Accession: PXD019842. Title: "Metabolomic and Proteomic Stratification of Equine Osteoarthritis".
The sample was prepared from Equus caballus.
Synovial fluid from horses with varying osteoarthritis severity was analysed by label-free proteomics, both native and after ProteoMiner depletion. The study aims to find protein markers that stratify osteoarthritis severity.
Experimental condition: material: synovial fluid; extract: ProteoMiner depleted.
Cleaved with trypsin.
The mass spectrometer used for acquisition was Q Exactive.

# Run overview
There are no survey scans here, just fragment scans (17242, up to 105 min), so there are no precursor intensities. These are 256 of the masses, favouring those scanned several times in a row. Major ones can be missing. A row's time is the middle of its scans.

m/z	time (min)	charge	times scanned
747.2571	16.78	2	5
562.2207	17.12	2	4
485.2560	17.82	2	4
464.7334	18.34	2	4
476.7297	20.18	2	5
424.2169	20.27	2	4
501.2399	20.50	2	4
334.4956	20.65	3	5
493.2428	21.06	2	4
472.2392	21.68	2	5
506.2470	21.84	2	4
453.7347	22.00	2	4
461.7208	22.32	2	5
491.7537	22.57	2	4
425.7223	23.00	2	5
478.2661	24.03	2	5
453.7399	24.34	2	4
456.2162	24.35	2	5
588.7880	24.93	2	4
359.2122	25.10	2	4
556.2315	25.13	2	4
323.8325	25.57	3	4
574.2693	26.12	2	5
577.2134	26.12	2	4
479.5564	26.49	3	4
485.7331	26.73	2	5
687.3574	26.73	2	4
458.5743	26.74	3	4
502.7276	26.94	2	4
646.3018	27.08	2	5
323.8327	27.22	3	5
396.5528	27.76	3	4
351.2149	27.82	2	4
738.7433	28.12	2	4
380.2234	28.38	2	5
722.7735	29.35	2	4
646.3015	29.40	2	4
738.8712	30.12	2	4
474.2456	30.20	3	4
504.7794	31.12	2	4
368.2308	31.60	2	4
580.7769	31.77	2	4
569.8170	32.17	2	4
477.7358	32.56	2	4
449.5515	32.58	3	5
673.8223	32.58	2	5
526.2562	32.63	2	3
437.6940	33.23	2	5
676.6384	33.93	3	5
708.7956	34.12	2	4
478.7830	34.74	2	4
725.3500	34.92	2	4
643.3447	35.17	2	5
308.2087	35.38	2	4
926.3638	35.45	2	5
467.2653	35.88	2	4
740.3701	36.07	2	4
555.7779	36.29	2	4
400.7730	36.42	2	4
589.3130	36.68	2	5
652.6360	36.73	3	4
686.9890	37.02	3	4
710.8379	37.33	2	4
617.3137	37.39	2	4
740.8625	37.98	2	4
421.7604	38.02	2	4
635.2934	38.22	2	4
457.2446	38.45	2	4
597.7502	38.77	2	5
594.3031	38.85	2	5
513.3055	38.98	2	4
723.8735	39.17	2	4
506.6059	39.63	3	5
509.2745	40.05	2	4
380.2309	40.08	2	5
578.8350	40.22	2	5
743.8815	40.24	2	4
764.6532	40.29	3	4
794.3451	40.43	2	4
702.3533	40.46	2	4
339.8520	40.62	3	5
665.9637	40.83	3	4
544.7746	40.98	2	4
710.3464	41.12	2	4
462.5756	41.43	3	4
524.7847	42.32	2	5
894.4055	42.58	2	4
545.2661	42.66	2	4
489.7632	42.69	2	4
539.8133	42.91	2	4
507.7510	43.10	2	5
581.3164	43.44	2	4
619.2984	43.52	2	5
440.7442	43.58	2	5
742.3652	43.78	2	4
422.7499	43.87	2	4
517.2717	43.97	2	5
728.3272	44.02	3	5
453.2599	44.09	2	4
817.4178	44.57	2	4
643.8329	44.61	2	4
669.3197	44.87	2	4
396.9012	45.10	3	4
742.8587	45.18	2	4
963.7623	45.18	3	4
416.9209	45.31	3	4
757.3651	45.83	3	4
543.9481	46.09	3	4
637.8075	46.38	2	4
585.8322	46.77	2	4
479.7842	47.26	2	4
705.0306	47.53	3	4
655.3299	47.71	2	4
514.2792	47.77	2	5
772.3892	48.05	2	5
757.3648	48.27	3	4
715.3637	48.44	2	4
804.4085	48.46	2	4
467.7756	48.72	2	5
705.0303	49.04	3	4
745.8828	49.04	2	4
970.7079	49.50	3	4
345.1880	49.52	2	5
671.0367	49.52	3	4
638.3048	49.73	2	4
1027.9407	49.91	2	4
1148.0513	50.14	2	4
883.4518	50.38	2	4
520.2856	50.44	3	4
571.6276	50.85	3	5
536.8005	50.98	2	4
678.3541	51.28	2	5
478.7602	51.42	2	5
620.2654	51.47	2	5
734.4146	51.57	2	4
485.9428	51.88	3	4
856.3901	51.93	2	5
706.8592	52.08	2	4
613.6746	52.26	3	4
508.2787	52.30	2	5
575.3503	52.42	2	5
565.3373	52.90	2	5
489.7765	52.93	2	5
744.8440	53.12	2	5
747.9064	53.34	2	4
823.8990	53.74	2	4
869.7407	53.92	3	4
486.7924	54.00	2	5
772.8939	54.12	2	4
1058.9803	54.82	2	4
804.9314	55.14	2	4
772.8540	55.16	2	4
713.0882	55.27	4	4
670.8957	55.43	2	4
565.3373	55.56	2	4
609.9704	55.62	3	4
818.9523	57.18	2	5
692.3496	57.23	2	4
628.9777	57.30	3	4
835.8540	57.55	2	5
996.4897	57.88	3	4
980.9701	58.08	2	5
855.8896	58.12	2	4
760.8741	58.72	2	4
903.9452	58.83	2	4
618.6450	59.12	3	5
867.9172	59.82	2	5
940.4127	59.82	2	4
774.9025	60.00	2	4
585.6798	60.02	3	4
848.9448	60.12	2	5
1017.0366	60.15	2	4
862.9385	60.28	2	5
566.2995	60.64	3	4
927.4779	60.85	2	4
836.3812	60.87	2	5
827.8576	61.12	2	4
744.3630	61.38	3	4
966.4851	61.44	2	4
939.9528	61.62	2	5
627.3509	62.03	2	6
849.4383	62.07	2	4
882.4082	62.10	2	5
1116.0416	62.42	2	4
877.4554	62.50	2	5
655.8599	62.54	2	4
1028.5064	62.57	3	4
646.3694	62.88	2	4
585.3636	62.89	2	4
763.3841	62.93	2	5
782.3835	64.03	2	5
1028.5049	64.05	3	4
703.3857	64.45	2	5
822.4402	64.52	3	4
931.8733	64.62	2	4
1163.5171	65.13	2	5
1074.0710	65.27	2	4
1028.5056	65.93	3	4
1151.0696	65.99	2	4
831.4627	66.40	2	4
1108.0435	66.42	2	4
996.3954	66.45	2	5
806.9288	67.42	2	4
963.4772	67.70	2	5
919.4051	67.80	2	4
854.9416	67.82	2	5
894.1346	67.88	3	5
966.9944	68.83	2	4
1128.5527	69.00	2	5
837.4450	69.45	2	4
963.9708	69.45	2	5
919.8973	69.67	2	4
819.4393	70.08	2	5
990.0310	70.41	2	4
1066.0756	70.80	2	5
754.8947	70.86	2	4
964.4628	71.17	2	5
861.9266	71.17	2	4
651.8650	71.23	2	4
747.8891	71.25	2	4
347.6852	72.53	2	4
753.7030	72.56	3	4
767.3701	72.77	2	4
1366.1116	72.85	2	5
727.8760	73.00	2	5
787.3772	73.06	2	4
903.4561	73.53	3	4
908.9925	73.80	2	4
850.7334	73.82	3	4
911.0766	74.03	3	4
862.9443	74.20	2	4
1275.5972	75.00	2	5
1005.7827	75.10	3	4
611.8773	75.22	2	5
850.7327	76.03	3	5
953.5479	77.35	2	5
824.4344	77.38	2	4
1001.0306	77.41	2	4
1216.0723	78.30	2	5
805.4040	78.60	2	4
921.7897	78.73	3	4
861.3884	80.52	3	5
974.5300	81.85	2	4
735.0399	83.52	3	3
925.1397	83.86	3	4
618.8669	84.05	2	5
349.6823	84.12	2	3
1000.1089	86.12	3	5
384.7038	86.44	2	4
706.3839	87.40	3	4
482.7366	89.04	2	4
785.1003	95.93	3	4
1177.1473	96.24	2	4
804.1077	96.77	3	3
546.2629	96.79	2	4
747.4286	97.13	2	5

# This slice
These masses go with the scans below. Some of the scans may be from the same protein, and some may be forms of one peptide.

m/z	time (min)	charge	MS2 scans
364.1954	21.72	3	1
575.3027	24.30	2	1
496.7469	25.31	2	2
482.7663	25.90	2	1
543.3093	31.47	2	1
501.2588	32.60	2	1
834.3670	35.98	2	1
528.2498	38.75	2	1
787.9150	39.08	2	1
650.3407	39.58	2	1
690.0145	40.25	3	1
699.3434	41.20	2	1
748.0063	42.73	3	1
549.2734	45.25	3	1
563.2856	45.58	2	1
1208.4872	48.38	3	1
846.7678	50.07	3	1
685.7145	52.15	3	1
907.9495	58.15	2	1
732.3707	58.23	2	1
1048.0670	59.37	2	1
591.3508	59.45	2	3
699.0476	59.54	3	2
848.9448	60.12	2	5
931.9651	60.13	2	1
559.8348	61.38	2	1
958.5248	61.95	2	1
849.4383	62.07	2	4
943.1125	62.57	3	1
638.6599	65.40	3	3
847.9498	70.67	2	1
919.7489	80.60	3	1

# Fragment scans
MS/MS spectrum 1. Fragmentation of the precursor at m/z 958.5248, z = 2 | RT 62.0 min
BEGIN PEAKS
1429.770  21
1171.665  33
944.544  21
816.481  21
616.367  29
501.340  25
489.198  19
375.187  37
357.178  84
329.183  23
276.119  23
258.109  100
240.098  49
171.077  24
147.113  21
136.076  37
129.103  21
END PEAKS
Annotated peaks: 147.113 -> y1 | 501.340 -> y4 | 616.367 -> y5 | 816.481 -> y7 | 944.544 -> y8 | 1171.665 -> y11 | 276.119 -> b3 | 375.187 -> b4 | 129.103 -> y1-H2O | 171.077 -> b2-H2O | 258.109 -> b3-H2O | 357.178 -> b4-H2O | 329.183 -> internal QTV
Hits: {"STSVIEQGGIQTVDQLIK": "90%"}
From: Programmed cell death 6-interacting protein (PDCD6IP, A0A3Q2HWB5)

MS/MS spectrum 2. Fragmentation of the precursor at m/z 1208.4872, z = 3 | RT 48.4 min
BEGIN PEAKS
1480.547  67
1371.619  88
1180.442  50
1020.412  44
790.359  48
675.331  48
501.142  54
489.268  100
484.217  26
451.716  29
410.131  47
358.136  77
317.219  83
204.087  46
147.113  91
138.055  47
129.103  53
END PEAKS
Annotated peaks: 147.113 -> y1 | 317.219 -> y3 | 489.268 -> y5 | 675.331 -> y7 | 790.359 -> y8 | 1020.412 -> y10 | 1180.442 -> y11 | 1480.547 -> y14 | 358.136 -> b3 | 129.103 -> y1-H2O | 501.142 -> b4-NH3 | 484.217 -> internal PNSGQ
Hits: {"QDNC[Carbamidomethyl]LLTPNSGQEDADNDGVGDQC[Carbamidomethyl]DDDADGDGIK": "90%"}
From: Thrombospondin-3 (THBS3, A0A5F5PWI9)

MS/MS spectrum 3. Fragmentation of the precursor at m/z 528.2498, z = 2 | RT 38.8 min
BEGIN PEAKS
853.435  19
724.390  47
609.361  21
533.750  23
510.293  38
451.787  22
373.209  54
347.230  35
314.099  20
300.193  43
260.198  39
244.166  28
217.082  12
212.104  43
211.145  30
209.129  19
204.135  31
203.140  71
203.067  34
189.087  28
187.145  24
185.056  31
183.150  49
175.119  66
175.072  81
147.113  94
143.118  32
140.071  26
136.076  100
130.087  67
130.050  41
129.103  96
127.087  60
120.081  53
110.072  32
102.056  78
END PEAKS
Annotated peaks: 147.113 -> y1 | 260.198 -> y2 | 347.230 -> y3 | 510.293 -> y4 | 609.361 -> y5 | 724.390 -> y6 | 853.435 -> y7 | 203.067 -> b2 | 129.103 -> y1-H2O | 130.087 -> y1-NH3 | 185.056 -> b2-H2O | 314.099 -> b3-H2O | 175.072 -> a2 | 102.056 -> immonium E | 136.076 -> immonium Y
Hits: {"DSEDVYSLK": "99%"}
From: Carboxymethylenebutenolidase homolog (CMBL, F6UL42)

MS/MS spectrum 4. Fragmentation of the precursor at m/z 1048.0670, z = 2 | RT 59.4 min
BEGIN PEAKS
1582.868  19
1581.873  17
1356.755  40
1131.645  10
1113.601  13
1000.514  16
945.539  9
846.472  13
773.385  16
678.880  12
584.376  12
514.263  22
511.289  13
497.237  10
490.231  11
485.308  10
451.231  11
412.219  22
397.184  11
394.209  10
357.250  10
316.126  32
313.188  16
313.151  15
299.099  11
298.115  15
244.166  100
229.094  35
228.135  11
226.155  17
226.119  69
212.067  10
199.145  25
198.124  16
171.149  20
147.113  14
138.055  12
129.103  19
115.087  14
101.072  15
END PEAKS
Annotated peaks: 147.113 -> y1 | 244.166 -> y2 | 357.250 -> y3 | 485.308 -> y4 | 584.376 -> y5 | 846.472 -> y7 | 945.539 -> y8 | 1131.645 -> y10 | 1356.755 -> y12 | 678.880 -> y12^2+ | 1581.873 -> y14 | 199.145 -> b2 | 313.188 -> b3 | 514.263 -> b5 | 129.103 -> y1-H2O | 226.155 -> y2-H2O | 497.237 -> b5-NH3 | 171.149 -> a2 | 198.124 -> internal PQ-CO | 226.119 -> internal PQ | 228.135 -> internal VQ | 229.094 -> internal NN | 298.115 -> internal NNS-H2O | 313.151 -> internal SPQ | 316.126 -> internal NNS | 412.219 -> internal PQSV | 451.231 -> internal PQPQ | 490.231 -> internal FDVQ | 511.289 -> internal PQSVV | 101.072 -> immonium Q | 1582.868 -> y14 isotope
Hits: {"VVNNSPQPQSVVFDVQIPK": "99%"}
From: Inter-alpha-trypsin inhibitor heavy chain 2 (ITIH2, F7DAF6)

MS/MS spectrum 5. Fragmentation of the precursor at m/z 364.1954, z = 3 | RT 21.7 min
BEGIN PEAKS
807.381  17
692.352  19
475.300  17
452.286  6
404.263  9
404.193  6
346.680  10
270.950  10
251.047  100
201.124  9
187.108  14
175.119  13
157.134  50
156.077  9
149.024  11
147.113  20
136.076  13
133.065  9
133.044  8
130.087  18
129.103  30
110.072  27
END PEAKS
Annotated peaks: 147.113 -> y1 | 404.263 -> y3 | 475.300 -> y4 | 692.352 -> y6 | 346.680 -> y6^2+ | 807.381 -> y7 | 404.193 -> y7^2+ | 129.103 -> y1-H2O | 130.087 -> y1-NH3 | 157.134 -> a2 | 133.044 -> immonium C(cam)
Hits: {"ALVDGC[Carbamidomethyl]ATRK": "99%"}
From: Collagen type V alpha 1 chain (COL5A1, A0A5F5PRZ7)

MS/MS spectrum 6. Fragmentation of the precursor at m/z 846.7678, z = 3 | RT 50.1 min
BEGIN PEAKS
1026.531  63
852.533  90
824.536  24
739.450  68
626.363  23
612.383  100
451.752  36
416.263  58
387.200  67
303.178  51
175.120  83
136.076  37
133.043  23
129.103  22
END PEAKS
Annotated peaks: 175.120 -> y1 | 303.178 -> y2 | 416.263 -> y3 | 612.383 -> y5 | 1026.531 -> y9 | 626.363 -> b5 | 739.450 -> b6 | 852.533 -> b7 | 824.536 -> a7 | 133.043 -> immonium C(cam)
Hits: {"LRNIELIC[Carbamidomethyl]QENEGENNPVLQR": "90%"}
From: Microtubule-associated protein RP/EB family member 1 (MAPRE1, A0A3Q2KTH0)

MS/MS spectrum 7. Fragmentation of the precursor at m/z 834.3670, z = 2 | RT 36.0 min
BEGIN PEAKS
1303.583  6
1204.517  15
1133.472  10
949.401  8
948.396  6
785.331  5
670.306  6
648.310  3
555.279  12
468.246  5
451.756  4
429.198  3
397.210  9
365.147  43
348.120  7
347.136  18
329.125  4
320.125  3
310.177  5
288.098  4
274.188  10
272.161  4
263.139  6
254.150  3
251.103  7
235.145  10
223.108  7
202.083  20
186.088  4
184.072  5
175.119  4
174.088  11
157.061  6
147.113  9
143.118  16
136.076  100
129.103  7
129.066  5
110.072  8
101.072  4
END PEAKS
Annotated peaks: 147.113 -> y1 | 310.177 -> y2 | 397.210 -> y3 | 468.246 -> y4 | 555.279 -> y5 | 670.306 -> y6 | 785.331 -> y7 | 948.396 -> y8 | 1133.472 -> y10 | 1204.517 -> y11 | 1303.583 -> y12 | 202.083 -> b2 | 365.147 -> b3 | 129.103 -> y1-H2O | 184.072 -> b2-H2O | 347.136 -> b3-H2O | 348.120 -> b3-NH3 | 174.088 -> a2 | 129.066 -> internal AG | 186.088 -> internal GQ | 223.108 -> internal SY-CO | 235.145 -> internal YV-CO | 251.103 -> internal SY | 263.139 -> internal YV | 101.072 -> immonium Q | 136.076 -> immonium Y
Hits: {"NSYVAGQYDDSASYK": "99%"}
From: Glucose-6-phosphate 1-dehydrogenase (G6PD, F7DMG5)

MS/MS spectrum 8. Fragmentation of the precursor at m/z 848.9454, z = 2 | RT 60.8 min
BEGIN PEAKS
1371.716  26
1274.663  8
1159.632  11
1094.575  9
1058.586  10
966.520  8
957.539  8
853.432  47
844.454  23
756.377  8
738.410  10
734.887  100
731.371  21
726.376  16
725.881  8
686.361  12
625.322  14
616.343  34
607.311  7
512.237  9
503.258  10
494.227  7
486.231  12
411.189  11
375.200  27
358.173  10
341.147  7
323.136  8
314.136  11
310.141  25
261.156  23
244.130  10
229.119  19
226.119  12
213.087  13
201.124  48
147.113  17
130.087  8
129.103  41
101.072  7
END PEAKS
Annotated peaks: 147.113 -> y1 | 261.156 -> y2 | 375.200 -> y3 | 503.258 -> y4 | 616.343 -> y5 | 731.371 -> y6 | 844.454 -> y7 | 957.539 -> y8 | 1058.586 -> y9 | 1159.632 -> y10 | 1274.663 -> y11 | 1371.716 -> y12 | 686.361 -> y12^2+ | 734.887 -> y13^2+ | 229.119 -> b2 | 853.432 -> b8 | 966.520 -> b9 | 129.103 -> y1-H2O | 130.087 -> y1-NH3 | 244.130 -> y2-NH3 | 358.173 -> y3-NH3 | 486.231 -> y4-NH3 | 725.881 -> y13-H2O^2+ | 726.376 -> y13-NH3^2+ | 201.124 -> a2 | 213.087 -> internal PD | 310.141 -> internal PPD | 314.136 -> internal PDT | 411.189 -> internal PPDT | 512.237 -> internal PPDTT | 625.322 -> internal PPDTTL | 101.072 -> immonium Q
Hits: {"DLPPDTTLLDLQNNK": "99%"}
From: Decorin (DCN, O46542)

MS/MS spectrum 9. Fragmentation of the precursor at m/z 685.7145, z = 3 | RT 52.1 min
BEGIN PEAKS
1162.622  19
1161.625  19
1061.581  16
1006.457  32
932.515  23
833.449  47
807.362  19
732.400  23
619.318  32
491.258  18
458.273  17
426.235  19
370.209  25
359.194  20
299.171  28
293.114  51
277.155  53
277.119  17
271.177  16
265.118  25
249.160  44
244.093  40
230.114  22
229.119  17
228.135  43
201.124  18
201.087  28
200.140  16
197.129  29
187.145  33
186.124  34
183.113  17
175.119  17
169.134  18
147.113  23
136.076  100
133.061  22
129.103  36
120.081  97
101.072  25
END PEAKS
Annotated peaks: 175.119 -> y1 | 491.258 -> y4 | 619.318 -> y5 | 732.400 -> y6 | 833.449 -> y7 | 932.515 -> y8 | 1161.625 -> y10 | 228.135 -> b3 | 299.171 -> b4 | 370.209 -> b5 | 101.072 -> a2 | 200.140 -> a3 | 271.177 -> a4 | 426.235 -> internal PVTQ | 1162.622 -> y10 isotope
Hits: {"AGVAAPVTQVTQVTLQSTQR": "99%"}
From: Plectin (PLEC, A0A9L0RSR0)

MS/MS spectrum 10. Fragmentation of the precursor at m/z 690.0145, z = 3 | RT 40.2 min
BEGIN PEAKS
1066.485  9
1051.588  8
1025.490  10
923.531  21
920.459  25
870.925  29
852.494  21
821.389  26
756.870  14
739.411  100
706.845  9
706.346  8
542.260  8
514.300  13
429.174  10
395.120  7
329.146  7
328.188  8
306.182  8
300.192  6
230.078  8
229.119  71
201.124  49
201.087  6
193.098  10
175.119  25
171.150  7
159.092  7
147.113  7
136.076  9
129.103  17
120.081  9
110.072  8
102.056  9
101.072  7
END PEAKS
Annotated peaks: 175.119 -> y1 | 542.260 -> y8^2+ | 706.346 -> y11^2+ | 756.870 -> y12^2+ | 821.389 -> y13^2+ | 870.925 -> y14^2+ | 229.119 -> b2 | 328.188 -> b3 | 1066.485 -> y8-NH3 | 201.124 -> a2 | 300.192 -> a3 | 101.072 -> immonium Q | 102.056 -> immonium E | 136.076 -> immonium Y | 706.845 -> y11^2+ isotope
Hits: {"VEVVETTQVYTEEETRR": "99%"}
From: Plectin (PLEC, A0A9L0RSR0)

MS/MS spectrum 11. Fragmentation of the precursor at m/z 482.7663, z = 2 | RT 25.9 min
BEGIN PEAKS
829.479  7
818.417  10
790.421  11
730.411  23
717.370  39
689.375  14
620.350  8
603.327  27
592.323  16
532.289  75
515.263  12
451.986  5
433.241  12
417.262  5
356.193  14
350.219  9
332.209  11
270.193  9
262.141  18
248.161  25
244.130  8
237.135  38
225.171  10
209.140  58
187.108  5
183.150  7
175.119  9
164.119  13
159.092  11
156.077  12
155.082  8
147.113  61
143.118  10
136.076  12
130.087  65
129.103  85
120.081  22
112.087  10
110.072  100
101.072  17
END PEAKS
Annotated peaks: 147.113 -> y1 | 248.161 -> y2 | 433.241 -> y4 | 270.193 -> b2 | 417.262 -> b3 | 532.289 -> b4 | 603.327 -> b5 | 717.370 -> b6 | 818.417 -> b7 | 129.103 -> y1-H2O | 130.087 -> y1-NH3 | 515.263 -> b4-NH3 | 689.375 -> a6 | 790.421 -> a7 | 112.087 -> immonium R-NH3 | 120.081 -> immonium F
Hits: {"RIFDANTK": "99%"}
From: UDP-glucose 6-dehydrogenase (UGDH, A0A3Q2HZR9)

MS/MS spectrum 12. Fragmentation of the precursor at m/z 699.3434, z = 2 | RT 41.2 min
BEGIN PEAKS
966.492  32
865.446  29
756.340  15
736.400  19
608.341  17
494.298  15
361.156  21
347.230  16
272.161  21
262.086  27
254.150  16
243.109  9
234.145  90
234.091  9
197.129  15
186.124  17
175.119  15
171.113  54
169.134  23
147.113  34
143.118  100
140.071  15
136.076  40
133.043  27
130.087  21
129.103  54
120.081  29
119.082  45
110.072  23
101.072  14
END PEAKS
Annotated peaks: 147.113 -> y1 | 234.145 -> y2 | 347.230 -> y3 | 494.298 -> y4 | 608.341 -> y5 | 736.400 -> y6 | 865.446 -> y7 | 966.492 -> y8 | 171.113 -> b2 | 272.161 -> b3 | 129.103 -> y1-H2O | 130.087 -> y1-NH3 | 254.150 -> b3-H2O | 143.118 -> a2 | 234.091 -> internal TC[Carbamidomethyl]-CO | 243.109 -> internal QN | 262.086 -> internal TC[Carbamidomethyl] | 101.072 -> immonium Q | 120.081 -> immonium F | 133.043 -> immonium C(cam)
Hits: {"GLTC[Carbamidomethyl]TEQNFISK": "99%"}
From: S-formylglutathione hydrolase (ESD, F6XS05)

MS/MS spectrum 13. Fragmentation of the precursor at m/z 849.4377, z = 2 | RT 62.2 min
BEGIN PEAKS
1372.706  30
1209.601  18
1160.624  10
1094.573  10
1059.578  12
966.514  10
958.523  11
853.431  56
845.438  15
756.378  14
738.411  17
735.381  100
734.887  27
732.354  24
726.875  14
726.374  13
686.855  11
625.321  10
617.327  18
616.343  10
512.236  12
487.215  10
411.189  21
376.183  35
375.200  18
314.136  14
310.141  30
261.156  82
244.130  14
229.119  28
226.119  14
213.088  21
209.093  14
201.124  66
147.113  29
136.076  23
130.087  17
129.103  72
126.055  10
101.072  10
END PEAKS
Against scan 8, the neutral mass is about 0.98 Da heavier. Recurring here: scan 8's b2, b8, b9, y1 and y2. Moved by the same mass: scan 8's y3 to 376.183, y5 to 617.327, y6 to 732.354, y7 to 845.438, y8 to 958.523.
Annotated peaks: 147.113 -> y1 | 261.156 -> y2 | 376.183 -> y3 | 617.327 -> y5 | 732.354 -> y6 | 845.438 -> y7 | 958.523 -> y8 | 1059.578 -> y9 | 1160.624 -> y10 | 1372.706 -> y12 | 686.855 -> y12^2+ | 735.381 -> y13^2+ | 229.119 -> b2 | 853.431 -> b8 | 966.514 -> b9 | 129.103 -> y1-H2O | 130.087 -> y1-NH3 | 244.130 -> y2-NH3 | 487.215 -> y4-NH3 | 726.374 -> y13-H2O^2+ | 201.124 -> a2 | 213.088 -> internal PD | 310.141 -> internal PPD | 314.136 -> internal PDT | 411.189 -> internal PPDT | 512.236 -> internal PPDTT | 625.321 -> internal PPDTTL | 101.072 -> immonium Q | 726.875 -> y13-H2O^2+ isotope
Hits: {"DLPPDTTLLDLQN[Deamidated]NK": "95%"}
From: Decorin (DCN, O46542)

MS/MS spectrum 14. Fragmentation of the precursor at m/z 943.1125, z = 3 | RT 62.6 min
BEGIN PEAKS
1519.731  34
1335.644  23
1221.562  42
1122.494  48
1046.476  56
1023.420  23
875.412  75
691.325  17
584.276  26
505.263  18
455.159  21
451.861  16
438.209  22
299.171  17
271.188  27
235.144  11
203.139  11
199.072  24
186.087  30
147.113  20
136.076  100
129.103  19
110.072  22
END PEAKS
Annotated peaks: no ion series assigned
Hits: no peptide assigned

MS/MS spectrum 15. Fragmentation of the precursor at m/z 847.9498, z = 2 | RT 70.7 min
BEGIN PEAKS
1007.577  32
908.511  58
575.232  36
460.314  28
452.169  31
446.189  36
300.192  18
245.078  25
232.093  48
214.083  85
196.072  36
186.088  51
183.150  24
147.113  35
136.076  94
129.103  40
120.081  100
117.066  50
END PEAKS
Annotated peaks: 147.113 -> y1 | 460.314 -> y4 | 908.511 -> y8 | 1007.577 -> y9 | 232.093 -> b2 | 446.189 -> b4 | 575.232 -> b5 | 129.103 -> y1-H2O | 214.083 -> b2-H2O | 117.066 -> a1 | 245.078 -> internal DE | 136.076 -> immonium Y
Hits: {"[Carbamidomethyl]-SSVDELVGIDYSLLK": "75%"}
From: Phospholipid transfer protein (PLTP, F7CR03), if the peptide is right

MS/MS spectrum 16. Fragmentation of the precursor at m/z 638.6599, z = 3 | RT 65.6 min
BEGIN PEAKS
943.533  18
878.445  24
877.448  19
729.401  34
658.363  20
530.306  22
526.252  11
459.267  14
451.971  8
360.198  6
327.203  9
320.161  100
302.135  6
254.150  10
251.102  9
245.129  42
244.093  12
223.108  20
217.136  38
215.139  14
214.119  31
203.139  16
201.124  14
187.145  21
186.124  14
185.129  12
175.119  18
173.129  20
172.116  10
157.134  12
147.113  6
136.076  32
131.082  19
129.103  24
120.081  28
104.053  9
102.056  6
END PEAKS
Annotated peaks: 175.119 -> y1 | 360.198 -> y3 | 459.267 -> y4 | 530.306 -> y5 | 658.363 -> y6 | 729.401 -> y7 | 943.533 -> y9 | 244.093 -> b2 | 102.056 -> immonium E
Hits: {"NEEDAAELVTLAQAVNAR": "90%"}
From: Ubiquitin-like modifier-activating enzyme 1 (UBA1, A0A9L0SGW6)

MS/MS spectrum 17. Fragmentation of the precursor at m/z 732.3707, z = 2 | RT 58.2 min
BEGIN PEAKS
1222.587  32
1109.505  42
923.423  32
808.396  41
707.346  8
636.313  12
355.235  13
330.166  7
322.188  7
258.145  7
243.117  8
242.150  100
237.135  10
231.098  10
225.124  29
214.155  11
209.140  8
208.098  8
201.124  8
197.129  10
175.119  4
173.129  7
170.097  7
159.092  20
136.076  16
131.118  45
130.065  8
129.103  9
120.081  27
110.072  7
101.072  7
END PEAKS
Annotated peaks: 322.188 -> y2 | 636.313 -> y5 | 707.346 -> y6 | 808.396 -> y7 | 923.423 -> y8 | 1109.505 -> y9 | 1222.587 -> y10 | 242.150 -> b2 | 355.235 -> b3 | 225.124 -> b2-NH3 | 214.155 -> a2 | 101.072 -> immonium Q | 120.081 -> immonium F | 159.092 -> immonium W
Hits: {"LQIWDTAGQERF": "95%"}
From: small monomeric GTPase (RAB1B, A0A9L0SHZ8)

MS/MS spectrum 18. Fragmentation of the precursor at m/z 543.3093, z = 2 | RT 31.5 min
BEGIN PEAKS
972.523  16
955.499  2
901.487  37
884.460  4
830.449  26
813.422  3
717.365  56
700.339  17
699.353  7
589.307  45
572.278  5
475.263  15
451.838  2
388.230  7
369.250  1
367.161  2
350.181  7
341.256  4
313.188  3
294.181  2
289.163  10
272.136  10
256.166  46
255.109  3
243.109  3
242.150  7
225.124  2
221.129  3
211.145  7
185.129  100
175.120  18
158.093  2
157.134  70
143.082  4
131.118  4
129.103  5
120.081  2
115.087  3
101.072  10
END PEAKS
Annotated peaks: 175.120 -> y1 | 289.163 -> y2 | 388.230 -> y3 | 475.263 -> y4 | 589.307 -> y5 | 717.365 -> y6 | 830.449 -> y7 | 901.487 -> y8 | 972.523 -> y9 | 185.129 -> b2 | 256.166 -> b3 | 369.250 -> b4 | 158.093 -> y1-NH3 | 272.136 -> y2-NH3 | 572.278 -> y5-NH3 | 699.353 -> y6-H2O | 700.339 -> y6-NH3 | 350.181 -> y6-H2O^2+ | 813.422 -> y7-NH3 | 884.460 -> y8-NH3 | 955.499 -> y9-NH3 | 157.134 -> a2 | 341.256 -> a4 | 115.087 -> internal AA-CO | 143.082 -> internal AA | 242.150 -> internal LQ | 243.109 -> internal QN | 313.188 -> internal ALQ | 101.072 -> immonium Q
Hits: {"LAALQNSVNR": "99%"}
From: Fibulin-7 (FBLN7, F6WD07)

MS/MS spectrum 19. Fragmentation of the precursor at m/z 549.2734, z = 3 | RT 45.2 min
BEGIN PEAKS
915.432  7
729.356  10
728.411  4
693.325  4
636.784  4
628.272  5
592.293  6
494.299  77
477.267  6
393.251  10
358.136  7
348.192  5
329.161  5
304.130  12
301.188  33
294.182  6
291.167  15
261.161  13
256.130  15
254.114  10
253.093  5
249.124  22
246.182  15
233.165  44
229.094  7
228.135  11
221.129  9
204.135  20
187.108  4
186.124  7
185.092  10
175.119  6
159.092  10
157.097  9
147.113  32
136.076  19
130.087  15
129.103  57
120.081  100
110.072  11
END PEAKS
Annotated peaks: 147.113 -> y1 | 204.135 -> y2 | 291.167 -> y3 | 477.267 -> y5 | 592.293 -> y6 | 729.356 -> y7 | 915.432 -> y8 | 636.784 -> y11^2+ | 693.325 -> y12^2+ | 261.161 -> b2 | 129.103 -> y1-H2O | 130.087 -> y1-NH3 | 186.124 -> y2-H2O | 187.108 -> y2-NH3 | 628.272 -> y11-NH3^2+ | 233.165 -> a2 | 228.135 -> internal IN | 229.094 -> internal NN | 253.093 -> internal HD | 358.136 -> internal NNE | 110.072 -> immonium H | 120.081 -> immonium F | 159.092 -> immonium W
Hits: {"IFINNEWHDSVSGK": "99%"}
From: Aldehyde dehydrogenase 1A1 (ALDH1A1, P15437)

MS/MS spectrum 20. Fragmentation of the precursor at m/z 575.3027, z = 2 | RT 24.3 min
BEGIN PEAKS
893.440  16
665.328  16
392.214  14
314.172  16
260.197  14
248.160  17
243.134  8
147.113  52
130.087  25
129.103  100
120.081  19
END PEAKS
Annotated peaks: 147.113 -> y1 | 248.160 -> y2 | 392.214 -> y4 | 665.328 -> y6 | 893.440 -> y8 | 129.103 -> y1-H2O | 130.087 -> y1-NH3
Hits: {"KQDIC[Carbamidomethyl]LGSTK": "99%"}
From: HHIP like 2 (HHIPL2, F6TAH8)

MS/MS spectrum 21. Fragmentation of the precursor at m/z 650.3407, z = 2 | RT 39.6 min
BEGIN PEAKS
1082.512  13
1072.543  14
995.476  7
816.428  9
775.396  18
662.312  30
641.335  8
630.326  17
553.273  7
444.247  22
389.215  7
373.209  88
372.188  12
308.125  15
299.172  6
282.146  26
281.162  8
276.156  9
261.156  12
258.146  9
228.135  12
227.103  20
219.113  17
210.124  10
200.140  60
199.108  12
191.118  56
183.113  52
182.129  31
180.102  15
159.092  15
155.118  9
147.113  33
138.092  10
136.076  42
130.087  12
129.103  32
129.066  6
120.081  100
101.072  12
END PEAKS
Annotated peaks: 147.113 -> y1 | 276.156 -> y2 | 373.209 -> y3 | 444.247 -> y4 | 630.326 -> y5 | 816.428 -> y7 | 1072.543 -> y10 | 228.135 -> b2 | 299.172 -> b3 | 129.103 -> y1-H2O | 130.087 -> y1-NH3 | 258.146 -> y2-H2O | 210.124 -> b2-H2O | 281.162 -> b3-H2O | 282.146 -> b3-NH3 | 553.273 -> b6-H2O | 101.072 -> a1 | 200.140 -> a2 | 641.335 -> prec-H2O^2+ | 199.108 -> internal PE-CO | 227.103 -> internal PE | 372.188 -> internal ANSV | 159.092 -> immonium W
Hits: {"QVAANSVWAPEK": "99%"}
From: Complement C1s subcomponent (C1S, A0A9L0SXE9)
Looks chimeric with: AFSGYLGTDQNK/2 at m/z 650.82, with 219.113 -> b2 | 261.156 -> y2 | 389.215 -> y3 | 662.312 -> y6 | 775.396 -> y7 | 995.476 -> y9 | 1082.512 -> y10

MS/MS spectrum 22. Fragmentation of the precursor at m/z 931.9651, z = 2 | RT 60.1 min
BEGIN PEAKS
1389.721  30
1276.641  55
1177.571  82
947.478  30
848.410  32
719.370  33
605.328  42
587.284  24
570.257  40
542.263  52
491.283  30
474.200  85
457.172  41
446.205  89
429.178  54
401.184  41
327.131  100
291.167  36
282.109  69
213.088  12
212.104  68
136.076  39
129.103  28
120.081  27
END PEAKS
Annotated peaks: 291.167 -> y3 | 491.283 -> y5 | 605.328 -> y7 | 719.370 -> y8 | 848.410 -> y9 | 947.478 -> y10 | 1177.571 -> y12 | 1276.641 -> y13 | 1389.721 -> y14 | 212.104 -> b2 | 327.131 -> b3 | 474.200 -> b4 | 587.284 -> b5 | 129.103 -> y1-H2O | 446.205 -> a4 | 213.088 -> internal PD | 120.081 -> immonium F
Hits: {"[Carbamidomethyl]-GPDFLVTEVENGGSLGSK": "45%"}
From: Pyruvate kinase (PKM, A0A3Q2I196), if the peptide is right

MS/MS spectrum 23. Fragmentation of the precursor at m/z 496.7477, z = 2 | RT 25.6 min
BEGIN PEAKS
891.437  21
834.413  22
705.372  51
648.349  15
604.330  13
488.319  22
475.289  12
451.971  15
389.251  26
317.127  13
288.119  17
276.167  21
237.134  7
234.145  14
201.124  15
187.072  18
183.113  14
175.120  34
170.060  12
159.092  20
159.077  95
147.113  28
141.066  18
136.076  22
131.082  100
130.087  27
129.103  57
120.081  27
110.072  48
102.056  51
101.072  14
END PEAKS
Annotated peaks: 175.120 -> y1 | 276.167 -> y2 | 389.251 -> y3 | 488.319 -> y4 | 648.349 -> y5 | 705.372 -> y6 | 834.413 -> y7 | 891.437 -> y8 | 159.077 -> b2 | 288.119 -> b3 | 141.066 -> b2-H2O | 131.082 -> a2 | 187.072 -> internal GE | 317.127 -> internal GC[Carbamidomethyl]V | 102.056 -> immonium E
Hits: {"TGEGC[Carbamidomethyl]VITR": "99%"}
From: Acid ceramidase (ASAH1, F7BXK6)

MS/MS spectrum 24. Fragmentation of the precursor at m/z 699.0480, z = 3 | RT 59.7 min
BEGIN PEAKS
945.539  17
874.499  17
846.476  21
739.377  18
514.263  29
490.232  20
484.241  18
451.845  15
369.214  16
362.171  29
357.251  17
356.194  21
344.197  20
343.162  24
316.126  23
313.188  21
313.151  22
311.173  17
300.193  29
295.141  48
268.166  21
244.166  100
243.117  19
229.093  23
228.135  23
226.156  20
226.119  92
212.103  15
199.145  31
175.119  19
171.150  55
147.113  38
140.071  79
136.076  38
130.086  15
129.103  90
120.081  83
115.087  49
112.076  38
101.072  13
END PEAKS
The same neutral mass as scan 4, in a different charge state and at about the same time. Shared peaks include scan 4's b2, b3, b5, y1, y2, y3, y7 and y8.
Annotated peaks: 147.113 -> y1 | 244.166 -> y2 | 357.251 -> y3 | 846.476 -> y7 | 945.539 -> y8 | 199.145 -> b2 | 313.188 -> b3 | 514.263 -> b5 | 739.377 -> b7 | 129.103 -> y1-H2O | 130.086 -> y1-NH3 | 226.156 -> y2-H2O | 171.150 -> a2 | 295.141 -> internal SPQ-H2O | 313.151 -> internal SPQ | 316.126 -> internal NNS | 343.162 -> internal DVQ | 362.171 -> internal VFD | 490.232 -> internal FDVQ | 101.072 -> immonium Q | 120.081 -> immonium F
Hits: {"VVNNSPQPQSVVFDVQIPK": "99%"}
From: Inter-alpha-trypsin inhibitor heavy chain 2 (ITIH2, F7DAF6)

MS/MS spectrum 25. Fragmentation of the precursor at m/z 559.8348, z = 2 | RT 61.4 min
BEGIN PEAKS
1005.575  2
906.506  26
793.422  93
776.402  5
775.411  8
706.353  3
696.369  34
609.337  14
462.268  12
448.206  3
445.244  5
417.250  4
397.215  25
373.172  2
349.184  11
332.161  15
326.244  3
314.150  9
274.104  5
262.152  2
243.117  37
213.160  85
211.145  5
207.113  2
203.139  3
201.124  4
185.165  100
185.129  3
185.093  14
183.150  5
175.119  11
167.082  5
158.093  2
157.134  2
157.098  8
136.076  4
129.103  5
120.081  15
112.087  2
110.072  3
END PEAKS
Annotated peaks: 175.119 -> y1 | 262.152 -> y2 | 349.184 -> y3 | 462.268 -> y4 | 609.337 -> y5 | 696.369 -> y6 | 793.422 -> y7 | 397.215 -> y7^2+ | 906.506 -> y8 | 1005.575 -> y9 | 213.160 -> b2 | 326.244 -> b3 | 158.093 -> y1-NH3 | 332.161 -> y3-NH3 | 445.244 -> y4-NH3 | 775.411 -> y7-H2O | 776.402 -> y7-NH3 | 185.165 -> a2 | 157.098 -> internal PS-CO | 167.082 -> internal PS-H2O | 183.150 -> internal LP-CO | 185.093 -> internal PS | 201.124 -> internal IS | 211.145 -> internal LP | 112.087 -> immonium R-NH3 | 120.081 -> immonium F
Hits: {"LVLPSFISSR": "99%"}
From: Methanethiol oxidase (SELENBP1, F7CI32)

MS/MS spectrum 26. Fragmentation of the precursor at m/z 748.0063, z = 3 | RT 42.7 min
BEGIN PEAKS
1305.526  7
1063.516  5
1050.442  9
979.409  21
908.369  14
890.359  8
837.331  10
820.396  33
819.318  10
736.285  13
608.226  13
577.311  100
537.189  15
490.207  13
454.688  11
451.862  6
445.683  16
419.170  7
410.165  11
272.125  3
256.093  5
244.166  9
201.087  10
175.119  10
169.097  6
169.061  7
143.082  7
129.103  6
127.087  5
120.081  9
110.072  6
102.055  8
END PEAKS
Annotated peaks: 175.119 -> y1 | 577.311 -> y5 | 820.396 -> y8 | 1063.516 -> y11 | 537.189 -> b4 | 608.226 -> b5 | 736.285 -> b6 | 837.331 -> b7 | 419.170 -> b7^2+ | 908.369 -> b8 | 454.688 -> b8^2+ | 979.409 -> b9 | 490.207 -> b9^2+ | 1050.442 -> b10 | 819.318 -> b7-H2O | 410.165 -> b7-H2O^2+ | 890.359 -> b8-H2O | 445.683 -> b8-H2O^2+ | 1305.526 -> b13-H2O | 143.082 -> internal AA | 169.097 -> internal PA | 201.087 -> internal AE | 272.125 -> internal AAE | 102.055 -> immonium E | 110.072 -> immonium H | 120.081 -> immonium F
Hits: {"C[Carbamidomethyl]Q[Ammonia-loss]HQAQTAAAEGSVAGDPAFSR": "35%", "C[Carbamidomethyl]QHQ[Ammonia-loss]AQTAAAEGSVAGDPAFSR": "35%"}
From: Fibulin-7 (FBLN7, F6WD07), if the peptide is right

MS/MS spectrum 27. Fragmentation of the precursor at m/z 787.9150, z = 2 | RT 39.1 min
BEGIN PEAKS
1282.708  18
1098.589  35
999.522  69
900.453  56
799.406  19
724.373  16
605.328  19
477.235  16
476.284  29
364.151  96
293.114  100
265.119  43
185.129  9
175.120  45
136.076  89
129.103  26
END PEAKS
Annotated peaks: 175.120 -> y1 | 476.284 -> y4 | 605.328 -> y5 | 799.406 -> y6 | 900.453 -> y7 | 999.522 -> y8 | 1098.589 -> y9 | 1282.708 -> y11 | 293.114 -> b2 | 364.151 -> b3 | 477.235 -> b4 | 265.119 -> a2 | 185.129 -> internal AL | 136.076 -> immonium Y
Hits: {"YEALVVTH[Carbamidomethyl]ESTIR": "75%"}
From: Fibrinogen gamma chain (FGG, F6W2Y1), if the peptide is right

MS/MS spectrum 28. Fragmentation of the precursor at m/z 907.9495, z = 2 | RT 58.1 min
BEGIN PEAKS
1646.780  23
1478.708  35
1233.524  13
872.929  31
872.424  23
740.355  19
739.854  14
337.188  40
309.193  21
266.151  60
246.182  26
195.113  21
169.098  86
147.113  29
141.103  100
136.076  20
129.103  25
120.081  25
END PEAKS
Annotated peaks: 147.113 -> y1 | 246.182 -> y2 | 1478.708 -> y14 | 739.854 -> y14^2+ | 872.424 -> y17^2+ | 169.098 -> b2 | 266.151 -> b3 | 337.188 -> b4 | 129.103 -> y1-H2O | 141.103 -> a2 | 309.193 -> a4 | 195.113 -> internal PP | 120.081 -> immonium F | 740.355 -> y14^2+ isotope | 872.929 -> y17^2+ isotope
Hits: {"APPAPSGSGEVDELFDVK": "90%"}
From: Coatomer subunit epsilon (COPE, F6Z2I1)

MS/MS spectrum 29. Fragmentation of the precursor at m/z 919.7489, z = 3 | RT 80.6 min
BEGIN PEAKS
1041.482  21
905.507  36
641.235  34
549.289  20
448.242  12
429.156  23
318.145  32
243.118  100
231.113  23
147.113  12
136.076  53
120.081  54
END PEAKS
Annotated peaks: 147.113 -> y1 | 448.242 -> y4 | 549.289 -> y5 | 1041.482 -> y9 | 231.113 -> b2 | 318.145 -> b3 | 641.235 -> b5 | 120.081 -> immonium F | 136.076 -> immonium Y
Hits: {"[Delta:H(2)C(2)]-FGSYC[Carbamidomethyl]PTTC[Carbamidomethyl]GIADFLSNYQTSVDK": "40%"}
From: Fibrinogen gamma chain (FGG, F6W2Y1), if the peptide is right

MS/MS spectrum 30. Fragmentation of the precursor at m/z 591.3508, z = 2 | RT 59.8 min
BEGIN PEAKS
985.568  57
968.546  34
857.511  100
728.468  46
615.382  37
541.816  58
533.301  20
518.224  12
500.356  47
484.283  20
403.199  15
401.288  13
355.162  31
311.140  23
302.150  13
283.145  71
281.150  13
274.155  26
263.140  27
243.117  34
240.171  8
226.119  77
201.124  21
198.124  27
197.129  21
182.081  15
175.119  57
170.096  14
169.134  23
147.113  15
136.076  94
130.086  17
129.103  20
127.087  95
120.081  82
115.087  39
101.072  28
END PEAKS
Annotated peaks: 175.119 -> y1 | 401.288 -> y3 | 500.356 -> y4 | 615.382 -> y5 | 728.468 -> y6 | 857.511 -> y7 | 985.568 -> y8 | 541.816 -> y9^2+ | 197.129 -> b2 | 968.546 -> y8-NH3 | 484.283 -> y8-H2O^2+ | 533.301 -> y9-NH3^2+ | 169.134 -> a2 | 355.162 -> internal PQE | 101.072 -> immonium Q
Hits: {"VPQELDVLLR": "99%"}
From: Phospholipid transfer protein (PLTP, F7CR03)

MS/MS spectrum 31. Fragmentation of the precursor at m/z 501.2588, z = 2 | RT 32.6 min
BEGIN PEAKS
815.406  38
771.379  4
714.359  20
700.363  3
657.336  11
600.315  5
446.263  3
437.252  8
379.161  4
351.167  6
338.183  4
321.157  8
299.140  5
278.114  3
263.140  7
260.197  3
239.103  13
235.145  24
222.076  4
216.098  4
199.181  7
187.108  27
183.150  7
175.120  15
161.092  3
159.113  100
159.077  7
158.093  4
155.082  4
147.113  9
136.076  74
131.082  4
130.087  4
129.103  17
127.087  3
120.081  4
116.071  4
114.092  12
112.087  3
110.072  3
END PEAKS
Annotated peaks: 175.120 -> y1 | 338.183 -> y2 | 437.252 -> y3 | 600.315 -> y4 | 657.336 -> y5 | 714.359 -> y6 | 815.406 -> y7 | 187.108 -> b2 | 158.093 -> y1-NH3 | 321.157 -> y2-NH3 | 159.113 -> a2 | 131.082 -> internal TG-CO | 159.077 -> internal TG | 216.098 -> internal TGG | 235.145 -> internal YV-CO | 263.140 -> internal YV | 278.114 -> internal GGY | 379.161 -> internal TGGY | 112.087 -> immonium R-NH3 | 136.076 -> immonium Y
Hits: {"SVTGGYVYR": "99%"}
From: HHIP like 2 (HHIPL2, F6TAH8)

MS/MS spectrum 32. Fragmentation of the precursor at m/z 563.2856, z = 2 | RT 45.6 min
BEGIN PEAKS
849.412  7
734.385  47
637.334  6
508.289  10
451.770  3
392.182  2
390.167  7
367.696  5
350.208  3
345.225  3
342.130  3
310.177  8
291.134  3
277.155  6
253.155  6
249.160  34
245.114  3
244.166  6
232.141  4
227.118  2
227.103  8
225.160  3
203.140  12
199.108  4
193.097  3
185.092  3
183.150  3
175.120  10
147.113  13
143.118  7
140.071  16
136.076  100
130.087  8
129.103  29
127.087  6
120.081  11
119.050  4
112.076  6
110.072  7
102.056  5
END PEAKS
Annotated peaks: 175.120 -> y1 | 232.141 -> y2 | 345.225 -> y3 | 508.289 -> y4 | 637.334 -> y5 | 734.385 -> y6 | 367.696 -> y6^2+ | 849.412 -> y7 | 277.155 -> b2 | 392.182 -> b3 | 249.160 -> a2 | 199.108 -> internal PE-CO | 227.103 -> internal PE | 342.130 -> internal DPE | 390.167 -> internal PEY | 102.056 -> immonium E | 136.076 -> immonium Y
Hits: {"YLDPEYIGR": "99%"}
From: Dynactin subunit 3 (DCTN3, F6ZVN7)

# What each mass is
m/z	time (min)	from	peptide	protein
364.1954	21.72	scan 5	ALVDGC[Carbamidomethyl]ATRK	COL5A1
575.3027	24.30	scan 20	KQDIC[Carbamidomethyl]LGSTK	HHIPL2
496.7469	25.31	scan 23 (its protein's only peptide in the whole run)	TGEGC[Carbamidomethyl]VITR	ASAH1 (rests on one peptide)
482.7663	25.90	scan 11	RIFDANTK	UGDH
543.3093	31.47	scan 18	LAALQNSVNR	FBLN7
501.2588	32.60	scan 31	SVTGGYVYR	HHIPL2
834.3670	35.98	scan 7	NSYVAGQYDDSASYK	G6PD
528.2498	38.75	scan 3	DSEDVYSLK	CMBL
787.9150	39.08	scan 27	YEALVVTH[Carbamidomethyl]ESTIR (uncertain)	FGG, if the peptide is right
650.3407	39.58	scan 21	QVAANSVWAPEK	C1S
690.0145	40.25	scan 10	VEVVETTQVYTEEETRR	PLEC
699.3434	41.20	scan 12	GLTC[Carbamidomethyl]TEQNFISK	ESD
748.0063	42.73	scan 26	C[Carbamidomethyl]Q[Ammonia-loss]HQAQTAAAEGSVAGDPAFSR (only a guess)	FBLN7, if the peptide is right
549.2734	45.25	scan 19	IFINNEWHDSVSGK	ALDH1A1
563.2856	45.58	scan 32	YLDPEYIGR	DCTN3
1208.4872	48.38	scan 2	QDNC[Carbamidomethyl]LLTPNSGQEDADNDGVGDQC[Carbamidomethyl]DDDADGDGIK	THBS3
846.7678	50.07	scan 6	LRNIELIC[Carbamidomethyl]QENEGENNPVLQR	MAPRE1
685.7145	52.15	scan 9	AGVAAPVTQVTQVTLQSTQR	PLEC
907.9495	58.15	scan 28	APPAPSGSGEVDELFDVK	COPE
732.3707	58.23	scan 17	LQIWDTAGQERF	RAB1B
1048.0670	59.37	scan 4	VVNNSPQPQSVVFDVQIPK	ITIH2
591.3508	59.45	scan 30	VPQELDVLLR	PLTP
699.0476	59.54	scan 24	VVNNSPQPQSVVFDVQIPK	ITIH2
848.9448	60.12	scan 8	DLPPDTTLLDLQNNK	DCN
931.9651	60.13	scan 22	[Carbamidomethyl]-GPDFLVTEVENGGSLGSK (only a guess)	PKM, if the peptide is right
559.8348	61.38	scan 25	LVLPSFISSR	SELENBP1
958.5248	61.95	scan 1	STSVIEQGGIQTVDQLIK	PDCD6IP
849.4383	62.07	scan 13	DLPPDTTLLDLQN[Deamidated]NK	DCN
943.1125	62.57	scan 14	no label	-
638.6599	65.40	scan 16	NEEDAAELVTLAQAVNAR	UBA1
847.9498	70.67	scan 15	[Carbamidomethyl]-SSVDELVGIDYSLLK (uncertain)	PLTP, if the peptide is right
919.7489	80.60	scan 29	[Delta:H(2)C(2)]-FGSYC[Carbamidomethyl]PTTC[Carbamidomethyl]GIADFLSNYQTSVDK (only a guess)	FGG, if the peptide is right

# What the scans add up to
- Scans 9 and 10: 2 peptides of Plectin (PLEC, A0A9L0RSR0). These scans cover residues 724-743 and 3779-3795 of its 4777 residues.
- Scans 20 and 31: 2 peptides of HHIP like 2 (HHIPL2, F6TAH8). These scans cover residues 502-510 and 545-554 of its 757 residues.